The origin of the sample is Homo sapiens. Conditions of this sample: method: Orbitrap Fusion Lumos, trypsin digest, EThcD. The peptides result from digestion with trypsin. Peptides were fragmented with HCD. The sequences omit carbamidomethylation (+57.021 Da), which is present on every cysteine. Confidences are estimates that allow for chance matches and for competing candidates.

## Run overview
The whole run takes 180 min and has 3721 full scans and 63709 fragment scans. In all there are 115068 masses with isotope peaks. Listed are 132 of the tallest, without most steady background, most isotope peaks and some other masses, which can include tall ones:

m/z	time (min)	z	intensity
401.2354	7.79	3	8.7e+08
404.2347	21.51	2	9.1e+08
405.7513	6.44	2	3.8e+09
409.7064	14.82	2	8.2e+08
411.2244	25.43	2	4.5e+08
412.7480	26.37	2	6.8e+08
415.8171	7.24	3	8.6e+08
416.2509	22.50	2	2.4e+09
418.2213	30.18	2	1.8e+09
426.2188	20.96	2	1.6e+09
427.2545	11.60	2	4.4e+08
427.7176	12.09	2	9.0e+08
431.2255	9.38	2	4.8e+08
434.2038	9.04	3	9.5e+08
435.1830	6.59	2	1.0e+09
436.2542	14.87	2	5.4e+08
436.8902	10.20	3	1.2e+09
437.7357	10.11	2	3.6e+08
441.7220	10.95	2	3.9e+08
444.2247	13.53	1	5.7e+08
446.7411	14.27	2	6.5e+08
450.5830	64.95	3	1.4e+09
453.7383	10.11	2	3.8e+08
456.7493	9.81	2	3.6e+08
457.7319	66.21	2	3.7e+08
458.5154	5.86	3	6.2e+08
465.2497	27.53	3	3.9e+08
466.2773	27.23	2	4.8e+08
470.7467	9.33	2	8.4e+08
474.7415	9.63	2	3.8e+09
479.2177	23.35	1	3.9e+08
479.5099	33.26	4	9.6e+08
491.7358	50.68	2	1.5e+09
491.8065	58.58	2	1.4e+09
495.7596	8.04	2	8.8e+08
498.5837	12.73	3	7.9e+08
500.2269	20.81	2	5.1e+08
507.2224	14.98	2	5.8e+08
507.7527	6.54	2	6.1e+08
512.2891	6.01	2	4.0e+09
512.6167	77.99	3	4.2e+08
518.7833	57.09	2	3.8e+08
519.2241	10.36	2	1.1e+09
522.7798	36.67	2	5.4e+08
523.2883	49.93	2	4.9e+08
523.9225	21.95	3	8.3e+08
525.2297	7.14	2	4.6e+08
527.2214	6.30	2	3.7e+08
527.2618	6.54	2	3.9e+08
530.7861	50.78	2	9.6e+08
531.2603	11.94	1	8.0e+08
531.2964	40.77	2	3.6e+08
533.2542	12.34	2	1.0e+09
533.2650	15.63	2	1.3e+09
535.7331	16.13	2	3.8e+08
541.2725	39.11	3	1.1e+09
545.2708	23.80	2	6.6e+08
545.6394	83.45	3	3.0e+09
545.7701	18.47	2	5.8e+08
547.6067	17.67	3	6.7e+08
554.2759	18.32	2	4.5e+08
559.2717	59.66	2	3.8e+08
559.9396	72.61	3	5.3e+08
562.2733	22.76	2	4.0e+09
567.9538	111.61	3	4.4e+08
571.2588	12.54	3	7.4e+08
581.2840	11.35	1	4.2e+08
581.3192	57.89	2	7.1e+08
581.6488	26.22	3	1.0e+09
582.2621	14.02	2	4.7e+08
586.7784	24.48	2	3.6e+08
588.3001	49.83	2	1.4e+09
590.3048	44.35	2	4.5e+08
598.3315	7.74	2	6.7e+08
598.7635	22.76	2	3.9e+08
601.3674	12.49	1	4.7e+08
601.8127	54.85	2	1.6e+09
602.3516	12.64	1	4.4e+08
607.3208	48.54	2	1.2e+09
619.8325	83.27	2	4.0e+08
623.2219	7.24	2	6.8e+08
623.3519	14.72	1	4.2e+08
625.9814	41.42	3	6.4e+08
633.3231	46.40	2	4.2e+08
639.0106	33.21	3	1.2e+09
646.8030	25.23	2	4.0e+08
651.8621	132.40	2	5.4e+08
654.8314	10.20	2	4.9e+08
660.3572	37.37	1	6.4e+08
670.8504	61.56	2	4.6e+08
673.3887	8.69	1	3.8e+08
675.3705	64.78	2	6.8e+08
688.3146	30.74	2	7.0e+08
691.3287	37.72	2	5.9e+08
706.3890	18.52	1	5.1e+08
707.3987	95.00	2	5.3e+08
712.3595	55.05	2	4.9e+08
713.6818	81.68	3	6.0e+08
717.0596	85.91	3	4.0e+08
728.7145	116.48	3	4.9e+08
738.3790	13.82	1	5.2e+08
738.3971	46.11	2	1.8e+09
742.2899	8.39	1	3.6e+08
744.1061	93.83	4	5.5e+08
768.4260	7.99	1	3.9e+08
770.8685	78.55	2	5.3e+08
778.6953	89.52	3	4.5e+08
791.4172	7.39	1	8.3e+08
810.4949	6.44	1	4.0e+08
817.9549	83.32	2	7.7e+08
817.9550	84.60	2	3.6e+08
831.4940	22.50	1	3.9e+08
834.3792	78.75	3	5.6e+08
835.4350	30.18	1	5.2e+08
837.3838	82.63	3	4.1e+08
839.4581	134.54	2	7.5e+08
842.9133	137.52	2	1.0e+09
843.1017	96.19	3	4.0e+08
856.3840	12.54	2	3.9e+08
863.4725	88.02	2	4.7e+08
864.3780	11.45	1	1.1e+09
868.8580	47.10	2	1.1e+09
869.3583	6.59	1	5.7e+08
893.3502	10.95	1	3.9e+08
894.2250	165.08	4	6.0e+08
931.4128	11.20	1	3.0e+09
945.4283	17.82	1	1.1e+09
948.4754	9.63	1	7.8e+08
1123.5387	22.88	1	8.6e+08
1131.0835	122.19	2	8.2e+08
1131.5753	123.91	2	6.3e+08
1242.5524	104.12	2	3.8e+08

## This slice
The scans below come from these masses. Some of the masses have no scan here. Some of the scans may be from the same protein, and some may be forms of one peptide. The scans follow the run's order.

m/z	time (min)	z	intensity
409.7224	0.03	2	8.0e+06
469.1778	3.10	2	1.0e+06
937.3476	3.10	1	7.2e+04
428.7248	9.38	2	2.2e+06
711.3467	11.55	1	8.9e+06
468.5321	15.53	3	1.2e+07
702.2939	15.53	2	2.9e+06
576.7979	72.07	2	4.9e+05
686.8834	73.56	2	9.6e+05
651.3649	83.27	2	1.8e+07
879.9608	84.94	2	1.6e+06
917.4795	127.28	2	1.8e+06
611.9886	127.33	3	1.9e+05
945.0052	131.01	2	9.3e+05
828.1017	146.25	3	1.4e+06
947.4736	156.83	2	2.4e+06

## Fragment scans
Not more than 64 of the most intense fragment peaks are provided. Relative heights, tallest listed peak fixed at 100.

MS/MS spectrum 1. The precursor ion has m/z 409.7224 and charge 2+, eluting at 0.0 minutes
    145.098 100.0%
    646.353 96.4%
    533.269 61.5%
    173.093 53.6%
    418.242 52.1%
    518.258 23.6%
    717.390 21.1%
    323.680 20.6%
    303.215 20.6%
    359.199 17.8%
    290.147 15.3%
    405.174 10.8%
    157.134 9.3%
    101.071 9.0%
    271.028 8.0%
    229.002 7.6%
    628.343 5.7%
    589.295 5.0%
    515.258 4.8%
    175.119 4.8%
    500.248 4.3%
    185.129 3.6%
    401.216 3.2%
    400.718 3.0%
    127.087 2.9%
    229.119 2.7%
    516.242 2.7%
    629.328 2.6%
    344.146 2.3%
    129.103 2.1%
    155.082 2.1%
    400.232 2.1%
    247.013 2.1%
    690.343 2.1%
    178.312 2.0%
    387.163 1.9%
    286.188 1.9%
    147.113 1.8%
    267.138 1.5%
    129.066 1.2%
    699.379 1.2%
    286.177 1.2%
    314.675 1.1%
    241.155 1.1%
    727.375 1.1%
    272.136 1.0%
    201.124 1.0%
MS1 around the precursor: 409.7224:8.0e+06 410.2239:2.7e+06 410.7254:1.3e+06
First choice: TALDDRK
How sure: 0.99
Not ruled out: none in contention
From: Sulfhydryl oxidase 1 (QSOX1, O00391)
Peak labels: {"129.103": "y1-H2O", "145.098": "a2", "147.113": "y1", "155.082": "b2-H2O", "157.134": "int. AL-CO", "173.093": "b2", "185.129": "int. AL", "201.124": "int. LD-CO", "229.119": "int. LD", "267.138": "y4++", "272.136": "int. DR", "286.177": "b3", "286.188": "y2-NH3", "303.215": "y2", "314.675": "y5-H2O++", "323.680": "y5++", "344.146": "int. LDD", "359.199": "y6++", "387.163": "int. DDR", "400.232": "y3-H2O", "400.718": "p-H2O++", "418.242": "y3", "500.248": "int. LDDR", "515.258": "y4-H2O", "516.242": "y4-NH3", "533.269": "y4", "628.343": "y5-H2O", "629.328": "y5-NH3", "646.353": "y5", "699.379": "y6-H2O", "717.390": "y6"}

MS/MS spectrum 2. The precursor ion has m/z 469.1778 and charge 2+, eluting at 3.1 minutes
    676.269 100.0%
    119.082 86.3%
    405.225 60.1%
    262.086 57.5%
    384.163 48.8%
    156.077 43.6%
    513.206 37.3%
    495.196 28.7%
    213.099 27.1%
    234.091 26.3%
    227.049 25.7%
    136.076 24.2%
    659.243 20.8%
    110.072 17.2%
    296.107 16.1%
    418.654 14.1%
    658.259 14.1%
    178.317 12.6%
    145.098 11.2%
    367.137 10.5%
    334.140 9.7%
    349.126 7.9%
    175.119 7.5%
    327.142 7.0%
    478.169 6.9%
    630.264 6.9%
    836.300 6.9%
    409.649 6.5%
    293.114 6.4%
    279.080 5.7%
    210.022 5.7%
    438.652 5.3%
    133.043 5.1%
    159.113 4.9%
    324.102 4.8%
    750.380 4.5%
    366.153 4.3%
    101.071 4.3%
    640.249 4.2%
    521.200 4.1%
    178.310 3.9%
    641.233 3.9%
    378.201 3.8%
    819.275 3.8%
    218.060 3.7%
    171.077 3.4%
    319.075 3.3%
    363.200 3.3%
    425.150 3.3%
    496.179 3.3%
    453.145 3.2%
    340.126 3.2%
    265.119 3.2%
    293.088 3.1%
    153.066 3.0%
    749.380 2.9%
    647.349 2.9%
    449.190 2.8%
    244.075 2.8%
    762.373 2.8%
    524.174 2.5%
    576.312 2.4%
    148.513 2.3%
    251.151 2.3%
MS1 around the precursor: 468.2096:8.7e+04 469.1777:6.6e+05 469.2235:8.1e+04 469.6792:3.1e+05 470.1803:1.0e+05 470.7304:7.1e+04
First choice: TCYEGNGH
How sure: 0.99
Not ruled out: none in contention
From: Urokinase-type plasminogen activator (PLAU, P00749)
Peak labels: {"110.072": "Imm-H", "133.043": "Imm-C(cam)", "136.076": "Imm-Y", "156.077": "y1", "213.099": "y2", "234.091": "a2", "244.075": "b2-H2O", "262.086": "b2", "265.119": "int. YE-CO", "293.114": "int. YE", "296.107": "int. CY-CO", "324.102": "int. CY", "327.142": "y3", "366.153": "y4-H2O", "367.137": "y4-NH3", "384.163": "y4", "409.649": "y7-H2O++", "418.654": "y7++", "425.150": "b3", "453.145": "int. CYE", "495.196": "y5-H2O", "496.179": "y5-NH3", "513.206": "y5", "658.259": "y6-H2O", "659.243": "y6-NH3", "676.269": "y6", "819.275": "y7-NH3", "836.300": "y7"}

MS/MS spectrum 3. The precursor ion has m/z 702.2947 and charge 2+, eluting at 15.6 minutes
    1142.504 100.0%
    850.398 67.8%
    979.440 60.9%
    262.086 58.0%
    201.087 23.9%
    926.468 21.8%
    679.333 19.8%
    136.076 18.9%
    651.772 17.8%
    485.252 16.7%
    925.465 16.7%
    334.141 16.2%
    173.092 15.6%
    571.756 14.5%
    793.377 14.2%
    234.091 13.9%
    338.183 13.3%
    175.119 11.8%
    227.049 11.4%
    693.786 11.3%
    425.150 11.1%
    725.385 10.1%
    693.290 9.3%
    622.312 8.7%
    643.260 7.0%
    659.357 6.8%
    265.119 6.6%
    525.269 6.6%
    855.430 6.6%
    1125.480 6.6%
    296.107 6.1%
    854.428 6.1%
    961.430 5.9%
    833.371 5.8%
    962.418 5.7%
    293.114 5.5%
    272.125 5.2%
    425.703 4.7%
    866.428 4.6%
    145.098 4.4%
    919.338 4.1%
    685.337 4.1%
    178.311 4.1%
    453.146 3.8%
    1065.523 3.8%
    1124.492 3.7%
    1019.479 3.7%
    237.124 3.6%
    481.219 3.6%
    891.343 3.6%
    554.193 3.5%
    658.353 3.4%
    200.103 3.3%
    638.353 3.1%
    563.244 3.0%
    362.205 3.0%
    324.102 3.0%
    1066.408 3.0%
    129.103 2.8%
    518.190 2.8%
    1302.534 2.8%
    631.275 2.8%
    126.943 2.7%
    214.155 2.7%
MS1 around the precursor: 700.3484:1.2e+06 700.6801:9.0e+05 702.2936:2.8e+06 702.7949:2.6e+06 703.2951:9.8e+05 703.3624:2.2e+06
Compared with scan 2, the neutral mass is about 466.23 Da heavier. Recurring here: that scan's b2 and b3. Moved by the same mass: scan 2's y1 to 622.312 (y4 here), y2 to 679.333 (y5 here), y3 to 793.377 (y6 here), y4 to 850.398 (y7 here), y5 to 979.440 (y8 here).
First choice: TCYEGNGHFYR
How sure: 0.99
Not ruled out: none in contention
From: Urokinase-type plasminogen activator (PLAU, P00749)
Peak labels: {"136.076": "Imm-Y", "175.119": "y1", "234.091": "a2", "262.086": "b2", "265.119": "int. YE-CO", "293.114": "int. YE", "296.107": "int. CY-CO", "324.102": "int. CY", "338.183": "y2", "425.150": "b3", "425.703": "y7++", "453.146": "int. CYE", "481.219": "y8-H2O++", "485.252": "y3", "554.193": "b4", "563.244": "y9-NH3++", "571.756": "y9++", "622.312": "y4", "643.260": "y10-NH3++", "651.772": "y10++", "679.333": "y5", "693.290": "p-H2O++", "693.786": "p-NH3++", "793.377": "y6", "833.371": "y7-NH3", "850.398": "y7", "891.343": "a8", "919.338": "b8", "961.430": "y8-H2O", "962.418": "y8-NH3", "979.440": "y8", "1066.408": "b9", "1124.492": "y9-H2O", "1125.480": "y9-NH3", "1142.504": "y9", "1302.534": "y10"}

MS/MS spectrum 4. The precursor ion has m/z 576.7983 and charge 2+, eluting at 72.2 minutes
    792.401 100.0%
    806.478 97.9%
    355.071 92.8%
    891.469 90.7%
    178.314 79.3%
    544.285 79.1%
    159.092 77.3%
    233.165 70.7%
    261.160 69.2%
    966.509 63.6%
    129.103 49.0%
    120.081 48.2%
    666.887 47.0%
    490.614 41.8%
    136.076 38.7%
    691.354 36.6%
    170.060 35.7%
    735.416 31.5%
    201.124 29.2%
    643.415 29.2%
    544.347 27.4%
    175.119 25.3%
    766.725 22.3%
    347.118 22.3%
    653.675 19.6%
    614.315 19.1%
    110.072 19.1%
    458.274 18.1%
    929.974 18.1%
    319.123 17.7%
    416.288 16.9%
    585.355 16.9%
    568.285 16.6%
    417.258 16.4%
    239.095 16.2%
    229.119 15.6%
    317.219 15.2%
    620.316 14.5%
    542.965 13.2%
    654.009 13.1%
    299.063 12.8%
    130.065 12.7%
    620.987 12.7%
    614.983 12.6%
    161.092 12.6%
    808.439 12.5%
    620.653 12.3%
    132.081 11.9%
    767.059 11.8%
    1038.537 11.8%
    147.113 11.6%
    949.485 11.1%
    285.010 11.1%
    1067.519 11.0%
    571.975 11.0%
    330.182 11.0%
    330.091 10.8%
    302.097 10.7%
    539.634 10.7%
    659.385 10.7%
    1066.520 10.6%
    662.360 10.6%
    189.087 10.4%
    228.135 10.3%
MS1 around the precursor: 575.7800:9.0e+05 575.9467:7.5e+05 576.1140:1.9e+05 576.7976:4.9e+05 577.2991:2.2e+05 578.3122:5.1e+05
First choice: WCYVQVGLK
How sure: 0.99
Not ruled out: none in contention
From: Urokinase-type plasminogen activator (PLAU, P00749)
Peak labels: {"129.103": "y1-H2O", "136.076": "Imm-Y", "147.113": "y1", "159.092": "Imm-W", "317.219": "y3", "319.123": "a2", "347.118": "b2", "416.288": "y4", "544.347": "y5", "568.285": "p-NH3++", "643.415": "y6", "806.478": "y7", "949.485": "y8-NH3", "966.509": "y8"}

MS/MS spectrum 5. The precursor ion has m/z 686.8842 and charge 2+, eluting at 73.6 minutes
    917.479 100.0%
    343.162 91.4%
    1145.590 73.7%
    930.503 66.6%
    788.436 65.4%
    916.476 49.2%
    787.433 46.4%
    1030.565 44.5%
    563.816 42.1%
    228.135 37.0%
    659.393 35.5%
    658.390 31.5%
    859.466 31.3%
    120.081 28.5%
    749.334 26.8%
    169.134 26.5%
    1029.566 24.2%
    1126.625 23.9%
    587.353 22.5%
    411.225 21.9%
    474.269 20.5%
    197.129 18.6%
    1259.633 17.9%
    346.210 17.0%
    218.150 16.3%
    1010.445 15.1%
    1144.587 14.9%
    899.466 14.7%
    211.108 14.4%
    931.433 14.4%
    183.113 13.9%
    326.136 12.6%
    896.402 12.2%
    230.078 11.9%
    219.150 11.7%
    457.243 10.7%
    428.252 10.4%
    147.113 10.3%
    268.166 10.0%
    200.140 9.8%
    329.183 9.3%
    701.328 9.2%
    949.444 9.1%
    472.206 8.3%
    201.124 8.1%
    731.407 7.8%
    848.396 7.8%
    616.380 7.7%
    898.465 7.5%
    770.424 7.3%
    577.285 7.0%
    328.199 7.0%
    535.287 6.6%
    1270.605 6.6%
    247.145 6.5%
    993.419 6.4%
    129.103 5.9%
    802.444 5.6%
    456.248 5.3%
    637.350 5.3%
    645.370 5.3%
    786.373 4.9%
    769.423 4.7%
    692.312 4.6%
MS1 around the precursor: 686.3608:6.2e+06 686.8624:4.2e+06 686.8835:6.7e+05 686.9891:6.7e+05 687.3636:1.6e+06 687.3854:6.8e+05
First choice: VFPVAGADVQTLR
How sure: 0.99
Not ruled out: none in contention
From: Sulfhydryl oxidase 1 (QSOX1, O00391)
Peak labels: {"120.081": "Imm-F", "219.150": "a2", "228.135": "int. VAG", "247.145": "b2", "268.166": "int. PVA", "329.183": "int. VQT", "343.162": "int. DVQ", "457.243": "y9-NH3++", "563.816": "y11++", "616.380": "y5", "637.350": "y12++", "731.407": "y6", "802.444": "y7", "859.466": "y8", "930.503": "y9", "1029.566": "y10", "1126.625": "y11"}

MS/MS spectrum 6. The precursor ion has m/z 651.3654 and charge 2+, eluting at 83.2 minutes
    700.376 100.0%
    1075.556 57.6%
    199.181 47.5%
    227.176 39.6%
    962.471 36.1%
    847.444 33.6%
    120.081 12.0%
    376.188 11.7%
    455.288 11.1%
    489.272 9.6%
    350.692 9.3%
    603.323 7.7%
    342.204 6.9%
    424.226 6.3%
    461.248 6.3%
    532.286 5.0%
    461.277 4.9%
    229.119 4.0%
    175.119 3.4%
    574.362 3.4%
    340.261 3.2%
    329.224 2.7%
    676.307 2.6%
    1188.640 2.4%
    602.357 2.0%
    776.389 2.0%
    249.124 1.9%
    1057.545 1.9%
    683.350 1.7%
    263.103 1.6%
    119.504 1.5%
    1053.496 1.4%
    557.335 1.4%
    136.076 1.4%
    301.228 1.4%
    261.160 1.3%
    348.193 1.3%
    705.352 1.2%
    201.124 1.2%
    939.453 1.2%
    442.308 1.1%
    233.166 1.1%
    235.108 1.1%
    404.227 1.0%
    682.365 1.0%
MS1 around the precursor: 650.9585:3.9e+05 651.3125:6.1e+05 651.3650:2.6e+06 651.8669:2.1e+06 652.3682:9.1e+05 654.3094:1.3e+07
First choice: IILDFPAAGSAAR
How sure: 0.99
Not ruled out: none in contention
From: Sulfhydryl oxidase 1 (QSOX1, O00391)
Peak labels: {"120.081": "Imm-F", "175.119": "y1", "199.181": "a2", "201.124": "int. LD-CO", "227.176": "b2", "229.119": "int. LD", "235.108": "int. DF-CO", "263.103": "int. DF", "340.261": "b3", "342.204": "int. ILD", "350.692": "y8++", "376.188": "int. LDF", "404.227": "y4", "424.226": "y9++", "455.288": "b4", "461.248": "y5", "489.272": "int. ILDF", "532.286": "y6", "574.362": "a5", "602.357": "b5", "603.323": "y7", "682.365": "y8-H2O", "683.350": "y8-NH3", "700.376": "y8", "847.444": "y9", "962.471": "y10", "1057.545": "y11-H2O", "1075.556": "y11", "1188.640": "y12"}

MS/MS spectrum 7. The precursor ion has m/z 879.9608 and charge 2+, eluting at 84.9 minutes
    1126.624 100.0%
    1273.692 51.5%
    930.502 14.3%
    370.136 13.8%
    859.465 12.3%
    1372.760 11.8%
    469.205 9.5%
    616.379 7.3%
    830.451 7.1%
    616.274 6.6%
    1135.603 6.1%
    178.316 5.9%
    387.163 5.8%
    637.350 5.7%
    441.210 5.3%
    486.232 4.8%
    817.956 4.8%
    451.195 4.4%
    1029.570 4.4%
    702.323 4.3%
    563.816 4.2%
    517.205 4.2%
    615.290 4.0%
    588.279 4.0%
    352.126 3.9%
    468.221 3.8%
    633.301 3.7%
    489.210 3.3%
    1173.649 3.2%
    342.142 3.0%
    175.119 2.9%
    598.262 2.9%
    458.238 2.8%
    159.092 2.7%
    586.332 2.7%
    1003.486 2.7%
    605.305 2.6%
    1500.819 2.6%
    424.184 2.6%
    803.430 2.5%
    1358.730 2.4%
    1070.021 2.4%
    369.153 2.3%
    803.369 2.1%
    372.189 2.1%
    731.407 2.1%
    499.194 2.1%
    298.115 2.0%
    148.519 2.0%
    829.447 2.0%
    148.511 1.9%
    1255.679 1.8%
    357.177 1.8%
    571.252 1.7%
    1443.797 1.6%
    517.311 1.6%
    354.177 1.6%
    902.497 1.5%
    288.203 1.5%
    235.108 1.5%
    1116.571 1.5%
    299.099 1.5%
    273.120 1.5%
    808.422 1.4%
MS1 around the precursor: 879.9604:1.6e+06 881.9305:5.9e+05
Against scan 5, the neutral mass is about 386.15 Da heavier. The peaks in common include that scan's y5, y6, y8, y9, y10, y11, y11++ and y12++. Shifted by that mass: scan 5's b2 to 633.301 (b7 here).
First choice: NGSGAVFPVAGADVQTLR
How sure: 0.99
Not ruled out: none in contention
From: Sulfhydryl oxidase 1 (QSOX1, O00391)
Peak labels: {"175.119": "y1", "273.120": "int. GSGA", "288.203": "y2", "298.115": "b4-H2O", "299.099": "b4-NH3", "369.153": "b5-H2O", "370.136": "b5-NH3", "387.163": "b5", "458.238": "a6", "468.221": "b6-H2O", "469.205": "b6-NH3", "486.232": "b6", "517.311": "y4", "563.816": "y11++", "605.305": "a7", "615.290": "b7-H2O", "616.274": "b7-NH3", "616.379": "y5", "633.301": "b7", "637.350": "y12++", "731.407": "y6", "859.465": "y8", "930.502": "y9", "1029.570": "y10", "1126.624": "y11", "1255.679": "y12-H2O", "1273.692": "y12", "1372.760": "y13", "1443.797": "y14", "1500.819": "y15"}

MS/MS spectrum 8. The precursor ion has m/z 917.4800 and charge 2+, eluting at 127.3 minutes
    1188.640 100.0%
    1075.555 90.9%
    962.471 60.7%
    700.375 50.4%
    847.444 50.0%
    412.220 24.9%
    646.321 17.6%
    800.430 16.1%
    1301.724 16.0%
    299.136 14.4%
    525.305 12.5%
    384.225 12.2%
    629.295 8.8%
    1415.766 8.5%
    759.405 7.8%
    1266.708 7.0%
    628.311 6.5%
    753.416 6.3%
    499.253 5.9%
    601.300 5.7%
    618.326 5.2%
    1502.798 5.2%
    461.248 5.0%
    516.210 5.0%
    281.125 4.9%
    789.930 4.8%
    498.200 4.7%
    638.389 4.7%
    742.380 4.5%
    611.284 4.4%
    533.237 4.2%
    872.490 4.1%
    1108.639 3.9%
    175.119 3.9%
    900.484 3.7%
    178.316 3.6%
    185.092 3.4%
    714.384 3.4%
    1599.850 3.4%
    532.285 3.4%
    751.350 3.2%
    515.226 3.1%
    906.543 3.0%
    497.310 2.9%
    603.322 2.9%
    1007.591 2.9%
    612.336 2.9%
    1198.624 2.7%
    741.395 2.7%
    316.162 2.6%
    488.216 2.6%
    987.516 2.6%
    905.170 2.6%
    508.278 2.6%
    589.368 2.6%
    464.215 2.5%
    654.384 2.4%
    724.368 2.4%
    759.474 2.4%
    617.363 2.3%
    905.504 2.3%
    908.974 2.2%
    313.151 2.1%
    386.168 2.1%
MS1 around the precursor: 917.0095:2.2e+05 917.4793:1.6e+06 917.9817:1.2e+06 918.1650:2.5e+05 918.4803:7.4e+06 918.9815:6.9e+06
Relative to scan 6, the neutral mass is about 532.23 Da heavier. Recurring here: scan 6's y5, y6, y7, y8, y9, y10, y11 and y12. Moved by the same mass: scan 6's b2 to 759.405 (b7 here), b3 to 872.490 (b8 here), b4 to 987.516 (b9 here).
First choice: FSPSNIILDFPAAGSAAR
How sure: 0.99
Not ruled out: none in contention
From: Sulfhydryl oxidase 1 (QSOX1, O00391)
Peak labels: {"175.119": "y1", "185.092": "int. SP", "281.125": "int. PSN-H2O", "299.136": "int. PSN", "386.168": "int. SPSN", "412.220": "int. PSNI", "461.248": "y5", "515.226": "b5-H2O", "516.210": "b5-NH3", "525.305": "int. PSNII", "532.285": "y6", "533.237": "b5", "603.322": "y7", "618.326": "a6", "628.311": "b6-H2O", "629.295": "b6-NH3", "638.389": "int. PSNIIL", "646.321": "b6", "700.375": "y8", "741.395": "b7-H2O", "742.380": "b7-NH3", "759.405": "b7", "800.430": "y16++", "847.444": "y9", "872.490": "b8", "908.974": "p-NH3++", "962.471": "y10", "987.516": "b9", "1075.555": "y11", "1188.640": "y12", "1301.724": "y13", "1415.766": "y14", "1502.798": "y15", "1599.850": "y16"}

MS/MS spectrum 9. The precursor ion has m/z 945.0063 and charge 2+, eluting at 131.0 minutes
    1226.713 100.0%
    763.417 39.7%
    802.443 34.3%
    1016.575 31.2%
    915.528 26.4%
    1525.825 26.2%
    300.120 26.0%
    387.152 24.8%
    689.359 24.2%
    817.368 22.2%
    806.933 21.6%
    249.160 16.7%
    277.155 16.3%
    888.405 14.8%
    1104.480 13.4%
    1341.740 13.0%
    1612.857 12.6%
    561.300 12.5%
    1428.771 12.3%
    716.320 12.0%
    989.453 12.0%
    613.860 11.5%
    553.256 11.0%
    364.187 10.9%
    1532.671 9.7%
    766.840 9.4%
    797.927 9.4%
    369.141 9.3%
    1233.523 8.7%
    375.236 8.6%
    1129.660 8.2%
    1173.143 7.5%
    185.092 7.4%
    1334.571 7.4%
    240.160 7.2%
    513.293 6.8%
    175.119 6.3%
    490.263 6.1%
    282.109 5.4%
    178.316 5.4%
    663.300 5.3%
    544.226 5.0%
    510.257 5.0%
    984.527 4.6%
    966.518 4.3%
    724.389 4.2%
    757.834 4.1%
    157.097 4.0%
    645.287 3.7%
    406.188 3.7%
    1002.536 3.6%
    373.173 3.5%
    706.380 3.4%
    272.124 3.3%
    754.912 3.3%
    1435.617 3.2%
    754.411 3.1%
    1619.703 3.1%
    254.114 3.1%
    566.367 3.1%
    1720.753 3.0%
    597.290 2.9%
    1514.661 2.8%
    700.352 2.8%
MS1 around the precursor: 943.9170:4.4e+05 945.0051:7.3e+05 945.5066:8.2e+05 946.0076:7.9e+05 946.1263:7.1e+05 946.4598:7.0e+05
First choice: LYSPSDPLTLLQADTVR
How sure: 0.99
Not ruled out: none in contention
From: Sulfhydryl oxidase 1 (QSOX1, O00391)
Peak labels: {"157.097": "int. SP-CO", "175.119": "y1", "185.092": "int. SP", "249.160": "a2", "254.114": "int. SPS-H2O", "272.124": "int. SPS", "277.155": "b2", "282.109": "int. PSD-H2O", "300.120": "int. PSD", "364.187": "b3", "375.236": "y3", "387.152": "int. SPSD", "490.263": "y4", "510.257": "int. PSDPL", "561.300": "y5", "613.860": "y11++", "645.287": "b6-H2O", "663.300": "b6", "689.359": "y6", "706.380": "y13-NH3++", "754.411": "y14-H2O++", "754.912": "y14-H2O++ M+1", "763.417": "y14++", "797.927": "y15-H2O++", "802.443": "y7", "806.933": "y15++", "915.528": "y8", "1016.575": "y9", "1129.660": "y10", "1226.713": "y11", "1341.740": "y12", "1428.771": "y13", "1525.825": "y14", "1612.857": "y15"}

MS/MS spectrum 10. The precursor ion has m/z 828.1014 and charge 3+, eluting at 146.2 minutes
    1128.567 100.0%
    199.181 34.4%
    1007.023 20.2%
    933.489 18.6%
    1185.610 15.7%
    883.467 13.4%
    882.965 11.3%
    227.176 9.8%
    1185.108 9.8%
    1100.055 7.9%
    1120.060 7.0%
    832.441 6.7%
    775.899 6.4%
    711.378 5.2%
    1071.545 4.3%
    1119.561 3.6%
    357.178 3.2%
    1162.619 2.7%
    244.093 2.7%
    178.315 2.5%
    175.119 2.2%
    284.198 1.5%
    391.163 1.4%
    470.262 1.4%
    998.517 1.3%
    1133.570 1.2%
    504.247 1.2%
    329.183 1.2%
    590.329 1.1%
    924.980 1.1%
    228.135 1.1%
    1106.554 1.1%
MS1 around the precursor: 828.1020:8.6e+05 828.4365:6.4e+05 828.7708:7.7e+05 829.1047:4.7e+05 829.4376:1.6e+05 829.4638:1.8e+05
First choice: IIGGEFTTIENQPWFAAIYRR
How sure: 0.99
Not ruled out: none in contention
From: Urokinase-type plasminogen activator (PLAU, P00749)
Peak labels: {"175.119": "y1", "199.181": "a2", "227.176": "b2", "228.135": "int. IGG", "244.093": "int. EN", "284.198": "b3", "357.178": "int. IEN", "391.163": "int. GGEF", "470.262": "b5", "590.329": "y9++", "711.378": "y11++", "775.899": "y12++", "832.441": "y13++", "882.965": "y14++", "883.467": "y14++ M+1", "924.980": "y15-NH3++", "933.489": "y15++", "998.517": "y16-NH3++", "1007.023": "y16++", "1071.545": "y17++", "1100.055": "y18++", "1119.561": "y19-H2O++", "1120.060": "y19-NH3++", "1128.567": "y19++", "1162.619": "y9-NH3", "1185.108": "y20++", "1185.610": "y20++ M+1"}

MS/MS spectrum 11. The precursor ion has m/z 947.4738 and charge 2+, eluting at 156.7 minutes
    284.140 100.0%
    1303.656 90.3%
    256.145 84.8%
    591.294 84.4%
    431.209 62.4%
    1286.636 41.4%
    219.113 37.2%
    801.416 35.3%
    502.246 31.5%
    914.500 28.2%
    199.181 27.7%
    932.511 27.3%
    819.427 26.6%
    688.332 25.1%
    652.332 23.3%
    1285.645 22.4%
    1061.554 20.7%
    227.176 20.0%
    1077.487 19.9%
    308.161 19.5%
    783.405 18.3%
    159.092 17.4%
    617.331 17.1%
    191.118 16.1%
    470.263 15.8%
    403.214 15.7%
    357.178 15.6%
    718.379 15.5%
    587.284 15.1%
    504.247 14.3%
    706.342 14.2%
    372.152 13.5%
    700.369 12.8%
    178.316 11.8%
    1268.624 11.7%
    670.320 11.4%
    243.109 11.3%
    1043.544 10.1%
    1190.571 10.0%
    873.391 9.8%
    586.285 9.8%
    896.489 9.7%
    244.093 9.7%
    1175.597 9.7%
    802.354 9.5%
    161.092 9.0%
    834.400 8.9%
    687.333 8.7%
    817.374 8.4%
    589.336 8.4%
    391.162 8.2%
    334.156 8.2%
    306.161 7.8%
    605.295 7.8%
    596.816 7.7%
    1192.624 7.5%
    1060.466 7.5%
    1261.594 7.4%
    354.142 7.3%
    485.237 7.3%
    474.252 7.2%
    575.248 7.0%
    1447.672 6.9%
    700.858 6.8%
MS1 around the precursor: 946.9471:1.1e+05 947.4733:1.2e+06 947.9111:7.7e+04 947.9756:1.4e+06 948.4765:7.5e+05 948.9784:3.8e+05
First choice: IIGGEFTTIENQPWFAA
How sure: 0.99
Not ruled out: none in contention
From: Urokinase-type plasminogen activator (PLAU, P00749)
Peak labels: {"159.092": "Imm-W", "161.092": "y2", "191.118": "int. FA-CO", "199.181": "a2", "219.113": "int. FA", "227.176": "b2", "243.109": "int. NQ", "244.093": "int. EN", "256.145": "int. PW-CO", "284.140": "int. PW", "306.161": "int. WF-CO", "308.161": "y3", "334.156": "int. WF", "354.142": "int. ENQ-H2O", "357.178": "int. IEN", "372.152": "int. ENQ", "391.162": "int. GGEF", "431.209": "int. PWF", "470.263": "b5", "485.237": "int. IENQ", "502.246": "int. PWFA", "589.336": "a6", "591.294": "y5", "617.331": "b6", "700.369": "b7-H2O", "718.379": "b7", "801.416": "b8-H2O", "819.427": "b8", "914.500": "b9-H2O", "932.511": "b9", "1043.544": "b10-H2O", "1061.554": "b10", "1175.597": "b11", "1285.645": "b12-H2O", "1286.636": "b12-NH3", "1303.656": "b12"}

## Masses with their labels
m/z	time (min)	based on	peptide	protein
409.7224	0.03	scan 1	TALDDRK	QSOX1
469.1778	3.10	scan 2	TCYEGNGH	PLAU
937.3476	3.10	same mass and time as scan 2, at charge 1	TCYEGNGH	PLAU
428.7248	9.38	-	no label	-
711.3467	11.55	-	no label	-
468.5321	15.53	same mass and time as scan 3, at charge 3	TCYEGNGHFYR	PLAU
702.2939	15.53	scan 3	TCYEGNGHFYR	PLAU
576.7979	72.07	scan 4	WCYVQVGLK	PLAU
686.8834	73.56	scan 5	VFPVAGADVQTLR	QSOX1
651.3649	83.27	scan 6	IILDFPAAGSAAR	QSOX1
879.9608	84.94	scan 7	NGSGAVFPVAGADVQTLR	QSOX1
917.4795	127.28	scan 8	FSPSNIILDFPAAGSAAR	QSOX1
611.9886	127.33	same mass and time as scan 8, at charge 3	FSPSNIILDFPAAGSAAR	QSOX1
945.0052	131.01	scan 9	LYSPSDPLTLLQADTVR	QSOX1
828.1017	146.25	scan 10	IIGGEFTTIENQPWFAAIYRR	PLAU
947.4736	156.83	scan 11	IIGGEFTTIENQPWFAA	PLAU

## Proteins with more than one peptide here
- Scans 1, 5, 6, 7, 8 and 9: 6 peptides of Sulfhydryl oxidase 1 (QSOX1, O00391). These scans cover residues 35-51, 130-147, 373-379 and 535-552 of its 747 residues.
- Scans 2, 3, 4, 10 and 11: 5 peptides of Urokinase-type plasminogen activator (PLAU, P00749). These scans cover residues 69-79, 132-140 and 179-199 of its 431 residues.